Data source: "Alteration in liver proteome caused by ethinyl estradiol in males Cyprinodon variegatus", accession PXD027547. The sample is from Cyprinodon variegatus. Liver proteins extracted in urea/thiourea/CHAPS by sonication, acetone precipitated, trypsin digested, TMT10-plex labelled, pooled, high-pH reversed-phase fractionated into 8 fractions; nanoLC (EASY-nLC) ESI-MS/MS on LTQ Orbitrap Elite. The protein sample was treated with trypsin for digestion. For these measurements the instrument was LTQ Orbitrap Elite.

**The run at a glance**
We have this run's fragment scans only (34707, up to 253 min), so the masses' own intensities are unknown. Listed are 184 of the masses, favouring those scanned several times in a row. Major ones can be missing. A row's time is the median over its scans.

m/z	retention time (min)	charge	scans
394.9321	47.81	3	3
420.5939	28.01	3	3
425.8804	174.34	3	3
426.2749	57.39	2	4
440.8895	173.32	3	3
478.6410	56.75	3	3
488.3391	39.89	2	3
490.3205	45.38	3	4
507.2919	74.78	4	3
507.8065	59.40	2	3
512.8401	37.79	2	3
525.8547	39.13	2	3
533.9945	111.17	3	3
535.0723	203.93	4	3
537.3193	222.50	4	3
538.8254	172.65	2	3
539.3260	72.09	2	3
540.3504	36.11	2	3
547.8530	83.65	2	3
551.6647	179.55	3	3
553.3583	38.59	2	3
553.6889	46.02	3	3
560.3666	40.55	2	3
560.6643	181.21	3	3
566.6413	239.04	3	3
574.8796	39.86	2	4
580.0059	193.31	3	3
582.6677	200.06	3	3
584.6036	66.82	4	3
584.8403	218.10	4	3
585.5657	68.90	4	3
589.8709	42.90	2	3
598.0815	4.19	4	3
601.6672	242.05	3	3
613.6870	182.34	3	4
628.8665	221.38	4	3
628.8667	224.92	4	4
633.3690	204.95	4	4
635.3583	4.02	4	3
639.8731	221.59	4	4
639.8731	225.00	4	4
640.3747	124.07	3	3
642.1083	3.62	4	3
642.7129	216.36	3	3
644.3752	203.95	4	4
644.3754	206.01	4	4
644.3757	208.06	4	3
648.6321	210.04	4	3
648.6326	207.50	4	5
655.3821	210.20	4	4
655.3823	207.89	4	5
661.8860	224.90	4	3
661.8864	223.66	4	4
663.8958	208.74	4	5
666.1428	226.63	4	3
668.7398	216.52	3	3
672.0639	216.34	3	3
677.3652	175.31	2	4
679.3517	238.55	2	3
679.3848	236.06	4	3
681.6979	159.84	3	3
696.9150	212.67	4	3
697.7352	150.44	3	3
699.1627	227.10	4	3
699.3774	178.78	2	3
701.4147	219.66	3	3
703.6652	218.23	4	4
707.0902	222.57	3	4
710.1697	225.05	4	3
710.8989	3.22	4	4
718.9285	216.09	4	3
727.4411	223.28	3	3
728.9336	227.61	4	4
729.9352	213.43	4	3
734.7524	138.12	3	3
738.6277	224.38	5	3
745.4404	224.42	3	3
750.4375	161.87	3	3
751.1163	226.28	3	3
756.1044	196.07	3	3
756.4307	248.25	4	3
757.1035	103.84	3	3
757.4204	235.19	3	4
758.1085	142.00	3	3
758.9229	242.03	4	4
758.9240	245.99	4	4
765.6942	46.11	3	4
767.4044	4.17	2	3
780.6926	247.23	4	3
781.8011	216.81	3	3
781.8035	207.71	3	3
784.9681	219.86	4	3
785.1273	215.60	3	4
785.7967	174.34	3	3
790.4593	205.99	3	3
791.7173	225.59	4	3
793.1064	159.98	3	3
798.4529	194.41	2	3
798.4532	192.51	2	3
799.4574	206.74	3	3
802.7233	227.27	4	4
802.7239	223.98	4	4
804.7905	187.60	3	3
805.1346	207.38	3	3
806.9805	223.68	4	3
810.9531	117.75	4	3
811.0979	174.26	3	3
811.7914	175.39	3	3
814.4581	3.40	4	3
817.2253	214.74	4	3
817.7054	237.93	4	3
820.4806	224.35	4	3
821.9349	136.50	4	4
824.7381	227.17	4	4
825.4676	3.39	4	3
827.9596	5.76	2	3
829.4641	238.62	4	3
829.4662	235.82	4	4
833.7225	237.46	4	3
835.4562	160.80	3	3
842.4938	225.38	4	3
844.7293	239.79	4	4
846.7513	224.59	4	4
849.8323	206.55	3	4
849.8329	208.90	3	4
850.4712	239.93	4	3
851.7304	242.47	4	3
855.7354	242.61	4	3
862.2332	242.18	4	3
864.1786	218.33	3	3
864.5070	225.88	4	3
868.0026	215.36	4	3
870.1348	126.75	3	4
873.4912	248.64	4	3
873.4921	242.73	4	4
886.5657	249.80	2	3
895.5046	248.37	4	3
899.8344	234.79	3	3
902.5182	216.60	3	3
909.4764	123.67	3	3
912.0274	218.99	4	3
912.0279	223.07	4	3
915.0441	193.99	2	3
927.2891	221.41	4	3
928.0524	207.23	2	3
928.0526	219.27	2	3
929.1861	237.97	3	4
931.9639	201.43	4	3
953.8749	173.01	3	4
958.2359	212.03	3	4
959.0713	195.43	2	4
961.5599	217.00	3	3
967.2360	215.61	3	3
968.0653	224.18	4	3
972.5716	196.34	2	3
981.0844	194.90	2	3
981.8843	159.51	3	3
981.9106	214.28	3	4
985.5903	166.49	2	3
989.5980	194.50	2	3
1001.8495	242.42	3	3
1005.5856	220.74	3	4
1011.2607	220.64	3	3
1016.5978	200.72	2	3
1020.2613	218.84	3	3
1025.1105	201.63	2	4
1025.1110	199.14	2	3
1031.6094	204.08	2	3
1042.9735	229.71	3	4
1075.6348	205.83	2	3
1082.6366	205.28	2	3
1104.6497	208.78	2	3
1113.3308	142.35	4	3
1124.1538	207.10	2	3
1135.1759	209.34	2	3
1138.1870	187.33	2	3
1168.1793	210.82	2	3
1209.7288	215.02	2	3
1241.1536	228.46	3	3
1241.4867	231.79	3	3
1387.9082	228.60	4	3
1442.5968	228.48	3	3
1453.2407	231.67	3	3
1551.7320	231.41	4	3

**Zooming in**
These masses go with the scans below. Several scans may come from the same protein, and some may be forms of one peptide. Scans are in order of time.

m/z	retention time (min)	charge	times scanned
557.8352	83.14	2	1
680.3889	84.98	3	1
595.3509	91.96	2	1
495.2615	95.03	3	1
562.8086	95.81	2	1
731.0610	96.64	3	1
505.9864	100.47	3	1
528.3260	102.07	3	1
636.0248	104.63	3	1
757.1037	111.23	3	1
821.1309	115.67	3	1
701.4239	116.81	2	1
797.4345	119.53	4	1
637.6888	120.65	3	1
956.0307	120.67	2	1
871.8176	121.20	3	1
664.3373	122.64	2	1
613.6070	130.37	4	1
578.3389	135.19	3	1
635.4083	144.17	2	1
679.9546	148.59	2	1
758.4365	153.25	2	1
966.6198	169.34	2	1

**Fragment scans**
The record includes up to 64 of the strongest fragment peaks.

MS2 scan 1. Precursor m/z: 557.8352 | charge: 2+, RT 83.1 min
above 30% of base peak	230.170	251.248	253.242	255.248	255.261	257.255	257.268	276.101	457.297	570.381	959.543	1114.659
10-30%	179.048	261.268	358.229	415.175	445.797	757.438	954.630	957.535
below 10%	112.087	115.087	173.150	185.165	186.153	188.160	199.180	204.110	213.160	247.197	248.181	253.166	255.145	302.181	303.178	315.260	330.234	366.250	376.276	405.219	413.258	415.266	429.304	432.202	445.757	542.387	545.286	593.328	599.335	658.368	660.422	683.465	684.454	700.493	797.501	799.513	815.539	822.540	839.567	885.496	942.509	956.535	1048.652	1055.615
Explained peaks: tag ion (230.17); y2 (276.10); p (1114.66); b3 (570.38); b2 (457.30); b1 (358.23); y1 (179.05); y3-NH3 (415.18); y6 (757.44); a1 (330.23); immonium R-NH3 (112.09); b4 (683.47); b5-NH3 (822.54); y5 (658.37); b5 (839.57); a2 (429.30); a3 (542.39); y3 (432.20); y4 (545.29)
Suggested sequence: [TMT6plex]-QVLIRPC[Carbamidomethyl] [0.99]
Protein: Small ribosomal subunit protein uS8 (A0A3Q2DCA4)

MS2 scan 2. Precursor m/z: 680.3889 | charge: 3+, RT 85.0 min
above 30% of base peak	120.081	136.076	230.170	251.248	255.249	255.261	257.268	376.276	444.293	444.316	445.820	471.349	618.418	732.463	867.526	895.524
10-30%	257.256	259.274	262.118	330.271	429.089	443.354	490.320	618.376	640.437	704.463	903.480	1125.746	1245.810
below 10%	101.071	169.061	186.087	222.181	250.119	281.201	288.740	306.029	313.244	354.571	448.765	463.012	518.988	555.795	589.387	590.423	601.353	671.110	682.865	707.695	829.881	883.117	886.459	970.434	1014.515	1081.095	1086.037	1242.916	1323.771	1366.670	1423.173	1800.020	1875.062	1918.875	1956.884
Explained peaks: tag ion (230.17); b4 (732.46); immonium Y (136.08); b2 (471.35); b5 (895.52); immonium F (120.08); b3 (618.42); y1 (376.28); a5 (867.53); a1 (330.27); y6 (903.48); a2 (443.35); y2 (490.32); a4 (704.46); y3 (618.38); y7-NH3 (1014.52); y6-NH3 (886.46); a3 (590.42); y3-NH3 (601.35); immonium Q (101.07)
Suggested sequence: K[TMT6plex]LFNYIQGNNQNK[TMT6plex] [0.95]
Protein: Heme binding protein 2 (A0A3Q2G4X8)

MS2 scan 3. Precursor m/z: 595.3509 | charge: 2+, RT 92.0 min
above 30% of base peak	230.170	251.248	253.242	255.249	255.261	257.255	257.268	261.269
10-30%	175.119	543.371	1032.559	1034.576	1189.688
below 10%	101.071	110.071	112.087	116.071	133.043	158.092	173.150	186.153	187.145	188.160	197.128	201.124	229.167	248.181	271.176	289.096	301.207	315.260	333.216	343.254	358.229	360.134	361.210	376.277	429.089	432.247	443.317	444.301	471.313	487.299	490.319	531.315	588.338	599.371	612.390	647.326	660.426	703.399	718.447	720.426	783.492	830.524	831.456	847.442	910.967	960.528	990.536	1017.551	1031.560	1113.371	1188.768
Explained peaks: tag ion (230.17); y1 (175.12); p (1189.69); b3 (543.37); b4 (703.40); immonium C(cam) (133.04); b2 (444.30); b1 (343.25); y7 (847.44); a1 (315.26); immonium R-NH3 (112.09); y2-NH3 (271.18); y1-NH3 (158.09); b5 (831.46); immonium Q (101.07); y5 (647.33); y4 (487.30)
Suggested sequence: [TMT6plex]-LTVC[Carbamidomethyl]QALR [0.90]
Protein: Ribosomal RNA processing 12 homolog (A0A3Q2CC08)

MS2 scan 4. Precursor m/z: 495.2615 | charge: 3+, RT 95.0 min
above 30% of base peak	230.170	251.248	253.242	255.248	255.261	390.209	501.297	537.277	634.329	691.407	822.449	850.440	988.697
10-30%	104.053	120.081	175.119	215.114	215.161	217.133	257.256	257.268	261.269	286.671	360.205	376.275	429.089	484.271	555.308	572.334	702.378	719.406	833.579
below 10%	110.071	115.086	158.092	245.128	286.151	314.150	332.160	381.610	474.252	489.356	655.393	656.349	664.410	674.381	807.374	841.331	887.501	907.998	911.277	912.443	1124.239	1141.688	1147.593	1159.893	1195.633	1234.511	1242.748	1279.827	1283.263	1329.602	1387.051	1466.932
Explained peaks: a4 (691.41); y6 (634.33); b2 (501.30); y5 (537.28); b5 (850.44); a5 (822.45); tag ion (230.17); y4 (390.21); immonium F (120.08); b2-NH3 (484.27); b4 (719.41); b4++ (360.21); y1 (175.12); immonium M (104.05); b3-NH3 (555.31); b4-NH3 (702.38); y2-NH3 (215.11); b3++ (286.67); b3 (572.33); b6++ (474.25); int. PFS (332.16); int. PFS-H2O (314.15); y1-NH3 (158.09); y3-NH3 (286.15); y8 (912.44)
Suggested sequence: [TMT6plex]-RDAFMPFSAGR [0.99]
Protein: Cytochrome P450 2K4-like (A0A3Q2DC04)

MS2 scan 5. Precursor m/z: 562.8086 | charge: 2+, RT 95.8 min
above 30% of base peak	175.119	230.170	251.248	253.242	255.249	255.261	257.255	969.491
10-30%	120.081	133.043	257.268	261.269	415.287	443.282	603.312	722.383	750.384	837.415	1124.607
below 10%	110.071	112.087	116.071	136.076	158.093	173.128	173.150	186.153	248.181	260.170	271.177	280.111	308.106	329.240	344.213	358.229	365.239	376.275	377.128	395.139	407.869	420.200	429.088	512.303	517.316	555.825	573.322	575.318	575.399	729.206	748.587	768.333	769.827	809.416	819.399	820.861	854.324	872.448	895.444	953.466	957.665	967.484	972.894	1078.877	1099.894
Explained peaks: tag ion (230.17); y1 (175.12); p (1124.61); b4 (603.31); b3 (443.28); immonium F (120.08); b6 (837.42); b5 (750.38); immonium C(cam) (133.04); a5 (722.38); a3 (415.29); a4 (575.32); y1-NH3 (158.09); b2 (344.21); a6 (809.42); y2-NH3 (271.18); b6-H2O (819.40); immonium R-NH3 (112.09)
Suggested sequence: [TMT6plex]-GGVC[Carbamidomethyl]FSLR [0.85] / something else [0.15]
Protein: Probable D-lactate dehydrogenase, mitochondrial (A0A3Q2G332)

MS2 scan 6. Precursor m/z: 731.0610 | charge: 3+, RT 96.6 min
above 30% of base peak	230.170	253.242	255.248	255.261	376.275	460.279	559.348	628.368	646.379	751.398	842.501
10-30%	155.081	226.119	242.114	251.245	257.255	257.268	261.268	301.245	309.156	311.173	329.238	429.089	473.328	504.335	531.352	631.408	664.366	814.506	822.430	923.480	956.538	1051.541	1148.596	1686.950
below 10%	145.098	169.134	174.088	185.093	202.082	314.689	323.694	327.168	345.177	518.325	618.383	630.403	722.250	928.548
Explained peaks: b4 (646.38); tag ion (230.17); b4-H2O (628.37); b3 (559.35); b2 (460.28); b6 (842.50); y4 (751.40); y1 (376.28); y5 (822.43); b1 (329.24); y9 (1148.60); y3 (664.37); b7 (956.54); y2 (504.34); int. PG (155.08); y8 (1051.54); a3 (531.35); y6 (923.48); a6 (814.51); int. PGA (226.12); a1 (301.25); int. SPG (242.11); int. PVN (311.17); a4 (618.38); a7 (928.55); int. NS-CO (174.09); int. NS (202.08); int. PGAT (327.17); int. SP (185.09)
Suggested sequence: [TMT6plex]-VMVSPVNSPGATASC[Carbamidomethyl]QK[TMT6plex] [0.99]
Protein: General vesicular transport factor p115 (A0A3Q2E342)

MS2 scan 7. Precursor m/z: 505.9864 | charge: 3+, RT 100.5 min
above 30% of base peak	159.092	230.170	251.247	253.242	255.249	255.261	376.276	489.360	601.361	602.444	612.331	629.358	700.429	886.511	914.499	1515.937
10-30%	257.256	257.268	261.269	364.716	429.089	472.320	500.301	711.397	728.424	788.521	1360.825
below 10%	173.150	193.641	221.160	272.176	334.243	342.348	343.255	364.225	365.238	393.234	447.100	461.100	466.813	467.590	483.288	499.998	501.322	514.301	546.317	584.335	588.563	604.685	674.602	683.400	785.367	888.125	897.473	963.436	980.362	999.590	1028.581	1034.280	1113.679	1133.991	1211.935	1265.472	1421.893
Explained peaks: b3 (629.36); a3 (601.36); y2 (489.36); immonium W (159.09); a5 (886.51); b5 (914.50); tag ion (230.17); y1 (376.28); a4 (700.43); p (1515.94); y3 (602.44); b3-NH3 (612.33); b4 (728.42); b4-NH3 (711.40); y4 (788.52); b4++ (364.72); a2 (472.32); b5-NH3 (897.47); b2-NH3 (483.29); b6++ (514.30); b1++ (193.64)
Suggested sequence: [TMT6plex]-RNEVWILK[TMT6plex] [0.99]
Protein: Heme binding protein 2 (A0A3Q2G4X8)

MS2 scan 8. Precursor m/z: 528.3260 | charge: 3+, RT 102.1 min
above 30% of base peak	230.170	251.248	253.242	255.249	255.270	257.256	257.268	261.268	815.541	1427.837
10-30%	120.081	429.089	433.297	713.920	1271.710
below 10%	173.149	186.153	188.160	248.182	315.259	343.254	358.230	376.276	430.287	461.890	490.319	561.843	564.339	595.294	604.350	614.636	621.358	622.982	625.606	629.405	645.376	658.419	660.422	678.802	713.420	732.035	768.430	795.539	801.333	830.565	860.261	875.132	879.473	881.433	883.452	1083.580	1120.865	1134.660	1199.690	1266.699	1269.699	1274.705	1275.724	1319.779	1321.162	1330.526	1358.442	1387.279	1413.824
Explained peaks: tag ion (230.17); b3 (815.54); y2 (433.30); immonium F (120.08); y4 (621.36); a1 (315.26); y5 (768.43); y1 (376.28); b1 (343.25); y6 (883.45); y3 (564.34); b7++ (604.35)
Suggested sequence: [TMT6plex]-LK[TMT6plex]DFGMGK[TMT6plex] [0.90]
Protein: Cytochrome P450 2K4-like (A0A3Q2DC04)

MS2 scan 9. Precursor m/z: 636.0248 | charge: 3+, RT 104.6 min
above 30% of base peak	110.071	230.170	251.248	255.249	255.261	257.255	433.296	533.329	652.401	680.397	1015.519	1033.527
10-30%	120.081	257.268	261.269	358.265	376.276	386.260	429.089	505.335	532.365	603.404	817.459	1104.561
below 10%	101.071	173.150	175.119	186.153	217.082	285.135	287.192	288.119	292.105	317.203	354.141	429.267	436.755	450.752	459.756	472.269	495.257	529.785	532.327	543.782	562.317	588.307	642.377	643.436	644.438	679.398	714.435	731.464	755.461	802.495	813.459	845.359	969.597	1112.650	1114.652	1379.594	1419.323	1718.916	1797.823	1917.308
Explained peaks: b7 (1033.53); b4 (680.40); b3 (533.33); immonium H (110.07); y2 (433.30); b7-H2O (1015.52); tag ion (230.17); a4 (652.40); b8 (1104.56); y4 (603.40); b5 (817.46); b2 (386.26); y3 (532.37); immonium F (120.08); y1 (376.28); a3 (505.34); a2 (358.27); y5 (731.46); y5-NH3 (714.44); b6++ (459.76); b6-H2O++ (450.75); b9++ (588.31); y6 (802.50); int. TDA (288.12); int. HTD (354.14); b1 (287.19); int. FH (285.14); b8-H2O++ (543.78); immonium Q (101.07); int. TD (217.08)
Suggested sequence: [TMT6plex]-GVFFHTDAAQAVGK[TMT6plex] [0.99]
Protein: Cysteine desulfurase (A0A3Q2CA31)

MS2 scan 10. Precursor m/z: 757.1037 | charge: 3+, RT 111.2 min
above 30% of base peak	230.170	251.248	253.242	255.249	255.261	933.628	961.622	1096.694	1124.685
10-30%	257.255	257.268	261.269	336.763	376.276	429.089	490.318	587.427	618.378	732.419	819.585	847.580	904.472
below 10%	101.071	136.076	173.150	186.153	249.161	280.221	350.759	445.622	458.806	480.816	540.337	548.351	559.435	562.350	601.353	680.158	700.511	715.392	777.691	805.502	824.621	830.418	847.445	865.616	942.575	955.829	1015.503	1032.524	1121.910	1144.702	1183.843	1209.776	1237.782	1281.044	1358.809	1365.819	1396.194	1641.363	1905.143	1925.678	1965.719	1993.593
Compared with scan 2, this peptide measures about 230.14 Da heavier. Shared peaks include that scan's y1, y2 and y3.
Explained peaks: b4 (961.62); a5 (1096.69); b5 (1124.69); tag ion (230.17); a4 (933.63); y4 (732.42); b3 (847.58); a3 (819.59); b1 (587.43); y6 (904.47); y3 (618.38); y1 (376.28); y2 (490.32); y5 (847.45); b2++ (350.76); immonium Y (136.08); b7 (1365.82); y7 (1032.52); b2 (700.51); y3-NH3 (601.35); y5-NH3 (830.42); y4-NH3 (715.39); y7-NH3 (1015.50); a1 (559.44); immonium Q (101.07)
Suggested sequence: [TMT6plex]-K[TMT6plex]LFNYIQGN[Deamidated]NQNK[TMT6plex] [0.98]
Protein: Heme binding protein 2 (A0A3Q2G4X8)

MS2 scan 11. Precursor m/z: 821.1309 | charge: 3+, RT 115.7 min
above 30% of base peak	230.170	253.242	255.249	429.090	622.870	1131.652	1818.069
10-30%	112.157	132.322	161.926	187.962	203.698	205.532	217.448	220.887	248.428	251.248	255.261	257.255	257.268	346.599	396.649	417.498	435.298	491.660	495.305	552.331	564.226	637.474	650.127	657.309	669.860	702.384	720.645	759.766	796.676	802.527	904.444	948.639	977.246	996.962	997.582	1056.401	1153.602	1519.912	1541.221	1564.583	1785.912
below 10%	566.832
Explained peaks: b8 (1131.65); b9++ (622.87); tag ion (230.17); y9 (904.44); y7 (702.38)
Suggested sequence: [TMT6plex]-K[TMT6plex]TGQGGGSLLSLSDAVSQAAR [0.60] / something else [0.40]
Protein: BCL2-associated athanogene 6 (A0A3Q2CXS7), if the peptide is right

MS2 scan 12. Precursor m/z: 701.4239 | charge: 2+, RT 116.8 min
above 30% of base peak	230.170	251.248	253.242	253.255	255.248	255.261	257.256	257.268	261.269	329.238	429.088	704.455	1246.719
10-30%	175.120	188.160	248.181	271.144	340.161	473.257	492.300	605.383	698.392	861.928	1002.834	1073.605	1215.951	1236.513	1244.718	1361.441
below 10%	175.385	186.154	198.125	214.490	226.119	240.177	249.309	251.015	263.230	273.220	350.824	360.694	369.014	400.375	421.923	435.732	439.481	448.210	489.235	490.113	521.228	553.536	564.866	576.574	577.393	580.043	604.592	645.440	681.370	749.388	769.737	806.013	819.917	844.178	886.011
Explained peaks: tag ion (230.17); b1 (329.24); b4 (704.46); b3 (605.38); y1 (175.12); b2 (492.30); y6 (698.39); y9 (1073.61); y6-NH3 (681.37); a3 (577.39)
Suggested sequence: [TMT6plex]-VYLVPQNLAR [0.65] / something else [0.35]
Protein: Testis expressed 2 (A0A3Q2DX17), if the peptide is right

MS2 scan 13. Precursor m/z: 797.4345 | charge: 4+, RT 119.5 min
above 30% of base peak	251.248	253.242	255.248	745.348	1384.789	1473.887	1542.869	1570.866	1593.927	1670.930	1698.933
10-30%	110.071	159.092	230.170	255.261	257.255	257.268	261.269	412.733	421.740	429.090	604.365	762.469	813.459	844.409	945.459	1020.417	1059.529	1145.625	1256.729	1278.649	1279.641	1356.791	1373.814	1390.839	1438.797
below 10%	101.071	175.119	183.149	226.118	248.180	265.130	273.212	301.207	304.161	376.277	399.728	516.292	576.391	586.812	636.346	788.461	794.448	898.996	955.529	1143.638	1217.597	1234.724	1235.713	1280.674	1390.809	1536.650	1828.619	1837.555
Explained peaks: b10 (1384.79); b12 (1698.93); a12 (1670.93); a11 (1542.87); b11 (1570.87); y6 (745.35); a10 (1356.79); tag ion (230.17); y8 (945.46); immonium H (110.07); immonium W (159.09); y11 13C (1279.64); y11 (1278.65); b9 (1256.73); y7 (844.41); y1 (175.12); b8 (1143.64); immonium Q (101.07); y2 (304.16)
Suggested sequence: [TMT6plex]-GQQIFRPSLQWQPIPVHTVPQSEER [0.90]
Protein: Lysosomal acid phosphatase (A0A3Q2CM22)

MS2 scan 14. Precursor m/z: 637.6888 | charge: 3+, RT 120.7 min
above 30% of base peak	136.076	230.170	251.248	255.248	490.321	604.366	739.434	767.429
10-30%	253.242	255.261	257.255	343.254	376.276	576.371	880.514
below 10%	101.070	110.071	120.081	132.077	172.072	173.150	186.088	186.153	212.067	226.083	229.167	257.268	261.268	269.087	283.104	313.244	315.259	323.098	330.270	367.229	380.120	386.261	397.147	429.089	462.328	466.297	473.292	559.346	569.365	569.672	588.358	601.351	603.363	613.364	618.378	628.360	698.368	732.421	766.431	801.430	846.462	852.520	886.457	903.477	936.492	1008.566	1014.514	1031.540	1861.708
Against scan 2, this peptide measures about 128.10 Da lighter. Recurring here: scan 2's y1, y3 and y6. Shifted by that mass: scan 2's b2 to 343.25 (b1 here), b3 to 490.32 (b2 here), b4 to 604.37 (b3 here), b5 to 767.43 (b4 here).
Explained peaks: b3 (604.37); b4 (767.43); immonium Y (136.08); tag ion (230.17); b2 (490.32); a4 (739.43); y1 (376.28); b1 (343.25); a3 (576.37); b5 (880.51); immonium Q (101.07); a1 (315.26); y3 (618.38); y3-NH3 (601.35); y4 (732.42); y2-NH3 (473.29); a5 (852.52); immonium F (120.08); a2 (462.33); y6 (903.48); y6-NH3 (886.46); b6 (1008.57); y7-NH3 (1014.51); int. QG (186.09); y7 (1031.54); int. GN (172.07); y5 (846.46)
Suggested sequence: [TMT6plex]-LFNYIQGNNQNK[TMT6plex] [0.99]
Protein: Heme binding protein 2 (A0A3Q2G4X8)

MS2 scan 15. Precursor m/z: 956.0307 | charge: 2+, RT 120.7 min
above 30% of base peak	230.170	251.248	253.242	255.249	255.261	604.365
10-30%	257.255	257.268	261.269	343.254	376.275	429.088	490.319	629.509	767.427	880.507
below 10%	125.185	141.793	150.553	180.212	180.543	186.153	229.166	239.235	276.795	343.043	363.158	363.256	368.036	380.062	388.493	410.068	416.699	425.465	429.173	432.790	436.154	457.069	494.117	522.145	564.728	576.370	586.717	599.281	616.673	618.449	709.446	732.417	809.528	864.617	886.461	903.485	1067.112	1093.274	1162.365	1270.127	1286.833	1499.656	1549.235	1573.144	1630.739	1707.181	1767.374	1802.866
The same neutral mass as scan 14, in a different charge state and at about the same time. Recurring here: scan 14's b1, b2, b3, b4, b5, y1, y4 and y6.
Explained peaks: tag ion (230.17); b3 (604.37); b1 (343.25); b4 (767.43); b2 (490.32); y1 (376.28); b5 (880.51); a3 (576.37); y6 (903.49); y6-NH3 (886.46); y4 (732.42)
Suggested sequence: [TMT6plex]-LFNYIQGNNQNK[TMT6plex] [0.99]
Protein: Heme binding protein 2 (A0A3Q2G4X8)

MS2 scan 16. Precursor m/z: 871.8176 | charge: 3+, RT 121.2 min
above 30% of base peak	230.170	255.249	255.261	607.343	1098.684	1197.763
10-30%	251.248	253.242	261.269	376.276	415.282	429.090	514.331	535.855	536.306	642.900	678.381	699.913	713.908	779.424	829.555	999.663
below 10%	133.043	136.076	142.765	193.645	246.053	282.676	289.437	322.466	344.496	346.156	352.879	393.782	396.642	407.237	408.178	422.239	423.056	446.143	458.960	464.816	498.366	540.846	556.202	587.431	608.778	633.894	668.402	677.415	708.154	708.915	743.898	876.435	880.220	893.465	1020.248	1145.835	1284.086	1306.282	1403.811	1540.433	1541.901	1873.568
Explained peaks: b6 (1098.68); b7 (1197.76); y3 (607.34); tag ion (230.17); b5++ (514.33); b3 (829.56); y2 (536.31); y4 (678.38); b3++ (415.28); b8++ (642.90); y5 (779.42); y1 (376.28); b9-H2O++ (713.91); b1 (587.43); immonium Y (136.08); b8-H2O++ (633.89); y6 (893.47); b6-H2O++ (540.85); immonium C(cam) (133.04)
Suggested sequence: [TMT6plex]-K[TMT6plex]LEPTAVSC[Carbamidomethyl]YLNTAAC[Carbamidomethyl]K[TMT6plex] [0.99]
Protein: Peptidyl-prolyl cis-trans isomerase D (A0A3Q2DTP8)

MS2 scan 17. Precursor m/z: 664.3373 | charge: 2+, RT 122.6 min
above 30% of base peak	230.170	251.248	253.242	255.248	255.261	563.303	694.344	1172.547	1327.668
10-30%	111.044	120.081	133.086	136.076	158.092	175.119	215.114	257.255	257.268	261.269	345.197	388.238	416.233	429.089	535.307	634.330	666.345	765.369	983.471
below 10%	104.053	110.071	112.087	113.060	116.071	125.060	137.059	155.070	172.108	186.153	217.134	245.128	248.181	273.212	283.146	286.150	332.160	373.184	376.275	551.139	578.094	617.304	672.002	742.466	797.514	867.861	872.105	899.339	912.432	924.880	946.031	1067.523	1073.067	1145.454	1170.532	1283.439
Against scan 4, this peptide measures about 156.10 Da lighter. Recurring here: that scan's y1, y6 and y8. Shifted by that mass: scan 4's b2 to 345.20 (b1 here), b3 to 416.23 (b2 here), b4 to 563.30 (b3 here), b5 to 694.34 (b4 here).
Explained peaks: b4 (694.34); b3 (563.30); tag ion (230.17); p (1327.67); y1 (175.12); y9 (983.47); b1 (345.20); b2 (416.23); a4 (666.35); immonium F (120.08); a2 (388.24); y6 (634.33); y7 (765.37); y1-NH3 (158.09); a3 (535.31); y2-NH3 (215.11); int. PFS (332.16); y6-NH3 (617.30); y8 (912.43); y4-NH3 (373.18); y3-NH3 (286.15); immonium M (104.05); immonium R-NH3 (112.09)
Suggested sequence: [TMT6plex]-DAFMPFSAGR [0.99]
Protein: Cytochrome P450 2K4-like (A0A3Q2DC04)

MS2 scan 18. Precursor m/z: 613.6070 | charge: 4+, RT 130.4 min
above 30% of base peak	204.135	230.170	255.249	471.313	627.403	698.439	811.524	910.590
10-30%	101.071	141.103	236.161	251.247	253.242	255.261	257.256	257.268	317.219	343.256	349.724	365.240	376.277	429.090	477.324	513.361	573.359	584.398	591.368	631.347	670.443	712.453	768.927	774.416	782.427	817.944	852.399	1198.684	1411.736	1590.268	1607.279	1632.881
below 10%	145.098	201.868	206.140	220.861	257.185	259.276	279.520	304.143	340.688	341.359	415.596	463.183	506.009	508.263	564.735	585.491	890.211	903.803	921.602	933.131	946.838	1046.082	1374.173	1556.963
Explained peaks: b5 (698.44); b6 (811.52); b4 (627.40); b7 (910.59); tag ion (230.17); b3 (513.36); a5 (670.44); b1 (343.26); y20-H2O++ (1046.08)
Suggested sequence: [TMT6plex]-LLGNALVALSDLRLNLM[Oxidation]SPVP [0.35] / [TMT6plex]-LLGNALVALSDLRLNLMSP[Oxidation]VP [0.15] / [TMT6plex]-LLGNALVALSDLRLNLMSPVP[Oxidation] [0.15] / something else [0.35]
Too few site-determining ions to place the modification firmly.
Protein: BCL2-associated athanogene 6 (A0A3Q2CXS7), if the peptide is right

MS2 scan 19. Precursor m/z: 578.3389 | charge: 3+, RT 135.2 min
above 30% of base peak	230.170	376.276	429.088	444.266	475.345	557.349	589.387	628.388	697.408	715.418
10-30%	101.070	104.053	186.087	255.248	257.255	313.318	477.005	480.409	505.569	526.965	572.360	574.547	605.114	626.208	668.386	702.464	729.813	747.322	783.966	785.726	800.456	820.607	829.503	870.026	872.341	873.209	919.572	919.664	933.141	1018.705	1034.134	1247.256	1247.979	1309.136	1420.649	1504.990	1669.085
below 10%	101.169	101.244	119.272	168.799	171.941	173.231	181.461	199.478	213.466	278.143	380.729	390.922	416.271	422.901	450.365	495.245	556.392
Explained peaks: b4 (628.39); b3 (557.35); b5 (715.42); y1 (376.28); y3 (589.39); b5-H2O (697.41); b2 (444.27); y2 (475.35); tag ion (230.17); immonium M (104.05); y4 (702.46); immonium Q (101.07); y3-NH3 (572.36); int. GQ (186.09); a2 (416.27)
Suggested sequence: [TMT6plex]-DVLASMGQLNVK[TMT6plex] [0.99]
Protein: Myosin light chain 11 (A0A3Q2FSX3)

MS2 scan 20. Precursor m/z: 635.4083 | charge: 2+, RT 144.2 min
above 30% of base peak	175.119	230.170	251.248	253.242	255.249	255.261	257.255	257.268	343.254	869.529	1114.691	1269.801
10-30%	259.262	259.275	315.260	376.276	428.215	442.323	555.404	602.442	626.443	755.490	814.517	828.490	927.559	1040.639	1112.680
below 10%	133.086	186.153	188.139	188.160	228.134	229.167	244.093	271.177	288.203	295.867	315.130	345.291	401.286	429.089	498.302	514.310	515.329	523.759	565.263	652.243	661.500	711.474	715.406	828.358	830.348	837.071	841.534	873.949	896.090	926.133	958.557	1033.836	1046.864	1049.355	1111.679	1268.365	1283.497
Explained peaks: tag ion (230.17); b1 (343.25); y1 (175.12); p (1269.80); b6 (869.53); b5 (755.49); b2 (442.32); a1 (315.26); b3 (555.40); b4 (626.44); y8 (927.56); y7 (828.49); int. LAEN (428.22); int. AEN (315.13); y6 (715.41); a6 (841.53); y3 (401.29); y4 (515.33); y4-NH3 (498.30); y2-NH3 (271.18); y2 (288.20)
Suggested sequence: [TMT6plex]-LVLAENLLR [0.99]
Protein: BCL2-associated athanogene 6 (A0A3Q2CXS7)

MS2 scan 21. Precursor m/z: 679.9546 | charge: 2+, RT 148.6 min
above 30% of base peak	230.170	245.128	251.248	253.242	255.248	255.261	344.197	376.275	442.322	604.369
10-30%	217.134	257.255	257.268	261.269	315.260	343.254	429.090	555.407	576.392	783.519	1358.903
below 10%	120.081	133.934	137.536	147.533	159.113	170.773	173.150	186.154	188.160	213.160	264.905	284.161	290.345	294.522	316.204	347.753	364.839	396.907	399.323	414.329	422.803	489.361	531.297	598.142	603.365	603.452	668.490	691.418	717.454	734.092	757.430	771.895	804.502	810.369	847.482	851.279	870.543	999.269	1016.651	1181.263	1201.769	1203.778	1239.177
Explained peaks: tag ion (230.17); b2 (442.32); y1 (376.28); b1 (343.25); y3 (576.39); a1 (315.26); p (1358.90); b5 (783.52); b3 (555.41); y5 (804.50); y4 (691.42); y7 (1016.65); y2 (489.36); b4 (668.49); b6 (870.54); a2 (414.33)
Suggested sequence: [TMT6plex]-IVLLDSLK[TMT6plex] [0.99]
Protein: Ribosomal RNA processing 12 homolog (A0A3Q2CC08)

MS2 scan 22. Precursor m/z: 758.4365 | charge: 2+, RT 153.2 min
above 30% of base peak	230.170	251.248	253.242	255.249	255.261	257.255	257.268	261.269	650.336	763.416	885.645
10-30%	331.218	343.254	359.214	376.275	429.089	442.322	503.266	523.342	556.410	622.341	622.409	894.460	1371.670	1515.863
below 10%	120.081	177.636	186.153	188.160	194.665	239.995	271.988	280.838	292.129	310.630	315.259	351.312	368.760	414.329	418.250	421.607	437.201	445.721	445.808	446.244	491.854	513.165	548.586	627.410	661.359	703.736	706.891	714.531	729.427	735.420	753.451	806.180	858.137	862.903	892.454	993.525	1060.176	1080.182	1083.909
Explained peaks: tag ion (230.17); b4 (650.34); b5 (763.42); a4 (622.34); b3 (503.27); p (1515.86); b6 (894.46); a1 (331.22); y1 (376.28); y3 (622.41); b1 (359.21); y2 (523.34); a2 (418.25); int. SGF (292.13); y4 (753.45); b7 (993.53); a5 (735.42); b2 (446.24); immonium F (120.08)
Suggested sequence: [TMT6plex]-ESGFLMVFK[TMT6plex] [0.99]
Protein: COX assembly mitochondrial protein (A0A3Q2DK26)

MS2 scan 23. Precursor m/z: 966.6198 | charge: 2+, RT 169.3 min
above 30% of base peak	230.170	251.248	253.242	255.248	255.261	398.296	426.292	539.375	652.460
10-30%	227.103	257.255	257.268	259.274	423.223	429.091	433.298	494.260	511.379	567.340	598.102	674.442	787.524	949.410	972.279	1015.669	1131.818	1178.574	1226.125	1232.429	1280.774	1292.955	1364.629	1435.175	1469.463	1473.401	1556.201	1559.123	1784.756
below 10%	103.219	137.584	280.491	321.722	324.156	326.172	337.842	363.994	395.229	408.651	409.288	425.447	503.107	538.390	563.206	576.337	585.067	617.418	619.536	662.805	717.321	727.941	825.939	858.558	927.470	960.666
Explained peaks: -
Suggested sequence: no reliable match

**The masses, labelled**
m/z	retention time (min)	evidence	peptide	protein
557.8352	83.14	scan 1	[TMT6plex]-QVLIRPC[Carbamidomethyl]	Small ribosomal subunit protein uS8 (A0A3Q2DCA4)
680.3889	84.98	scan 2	K[TMT6plex]LFNYIQGNNQNK[TMT6plex]	Heme binding protein 2 (A0A3Q2G4X8)
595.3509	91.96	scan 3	[TMT6plex]-LTVC[Carbamidomethyl]QALR	Ribosomal RNA processing 12 homolog (A0A3Q2CC08)
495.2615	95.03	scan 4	[TMT6plex]-RDAFMPFSAGR	Cytochrome P450 2K4-like (A0A3Q2DC04)
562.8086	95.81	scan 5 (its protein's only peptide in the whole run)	[TMT6plex]-GGVC[Carbamidomethyl]FSLR	Probable D-lactate dehydrogenase, mitochondrial (A0A3Q2G332) (rests on one peptide)
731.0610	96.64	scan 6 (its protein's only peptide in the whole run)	[TMT6plex]-VMVSPVNSPGATASC[Carbamidomethyl]QK[TMT6plex]	General vesicular transport factor p115 (A0A3Q2E342) (rests on one peptide)
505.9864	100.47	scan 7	[TMT6plex]-RNEVWILK[TMT6plex]	Heme binding protein 2 (A0A3Q2G4X8)
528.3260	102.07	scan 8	[TMT6plex]-LK[TMT6plex]DFGMGK[TMT6plex]	Cytochrome P450 2K4-like (A0A3Q2DC04)
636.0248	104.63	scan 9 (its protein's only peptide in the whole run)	[TMT6plex]-GVFFHTDAAQAVGK[TMT6plex]	Cysteine desulfurase (A0A3Q2CA31) (rests on one peptide)
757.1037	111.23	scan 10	[TMT6plex]-K[TMT6plex]LFNYIQGN[Deamidated]NQNK[TMT6plex]	Heme binding protein 2 (A0A3Q2G4X8)
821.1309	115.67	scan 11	[TMT6plex]-K[TMT6plex]TGQGGGSLLSLSDAVSQAAR (uncertain)	BCL2-associated athanogene 6 (A0A3Q2CXS7), if the peptide is right
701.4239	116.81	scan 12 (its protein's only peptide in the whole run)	[TMT6plex]-VYLVPQNLAR (uncertain)	Testis expressed 2 (A0A3Q2DX17), if the peptide is right (rests on one peptide)
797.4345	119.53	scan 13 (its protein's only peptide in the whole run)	[TMT6plex]-GQQIFRPSLQWQPIPVHTVPQSEER	Lysosomal acid phosphatase (A0A3Q2CM22) (rests on one peptide)
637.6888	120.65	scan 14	[TMT6plex]-LFNYIQGNNQNK[TMT6plex]	Heme binding protein 2 (A0A3Q2G4X8)
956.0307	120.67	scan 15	[TMT6plex]-LFNYIQGNNQNK[TMT6plex]	Heme binding protein 2 (A0A3Q2G4X8)
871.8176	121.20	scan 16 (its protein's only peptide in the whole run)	[TMT6plex]-K[TMT6plex]LEPTAVSC[Carbamidomethyl]YLNTAAC[Carbamidomethyl]K[TMT6plex]	Peptidyl-prolyl cis-trans isomerase D (A0A3Q2DTP8) (rests on one peptide)
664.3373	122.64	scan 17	[TMT6plex]-DAFMPFSAGR	Cytochrome P450 2K4-like (A0A3Q2DC04)
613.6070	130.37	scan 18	[TMT6plex]-LLGNALVALSDLRLNLM[Oxidation]SPVP (only a guess)	BCL2-associated athanogene 6 (A0A3Q2CXS7), if the peptide is right
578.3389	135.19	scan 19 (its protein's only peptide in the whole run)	[TMT6plex]-DVLASMGQLNVK[TMT6plex]	Myosin light chain 11 (A0A3Q2FSX3) (rests on one peptide)
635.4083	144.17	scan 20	[TMT6plex]-LVLAENLLR	BCL2-associated athanogene 6 (A0A3Q2CXS7)
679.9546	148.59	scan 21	[TMT6plex]-IVLLDSLK[TMT6plex]	Ribosomal RNA processing 12 homolog (A0A3Q2CC08)
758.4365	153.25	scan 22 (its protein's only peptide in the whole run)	[TMT6plex]-ESGFLMVFK[TMT6plex]	COX assembly mitochondrial protein (A0A3Q2DK26) (rests on one peptide)
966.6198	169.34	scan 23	unknown	-

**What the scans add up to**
- Scans 2, 7, 10, 14 and 15: 3 peptides of Heme binding protein 2 (A0A3Q2G4X8). These scans cover residues 59-71 and 180-187 of its 191 residues.
- Scans 3 and 21: 2 peptides of Ribosomal RNA processing 12 homolog (A0A3Q2CC08). These scans cover residues 661-668 and 821-828 of its 1289 residues.
- Scans 4, 8 and 17: 3 peptides of Cytochrome P450 2K4-like (A0A3Q2DC04). These scans cover residues 149-156 and 441-451 of its 511 residues.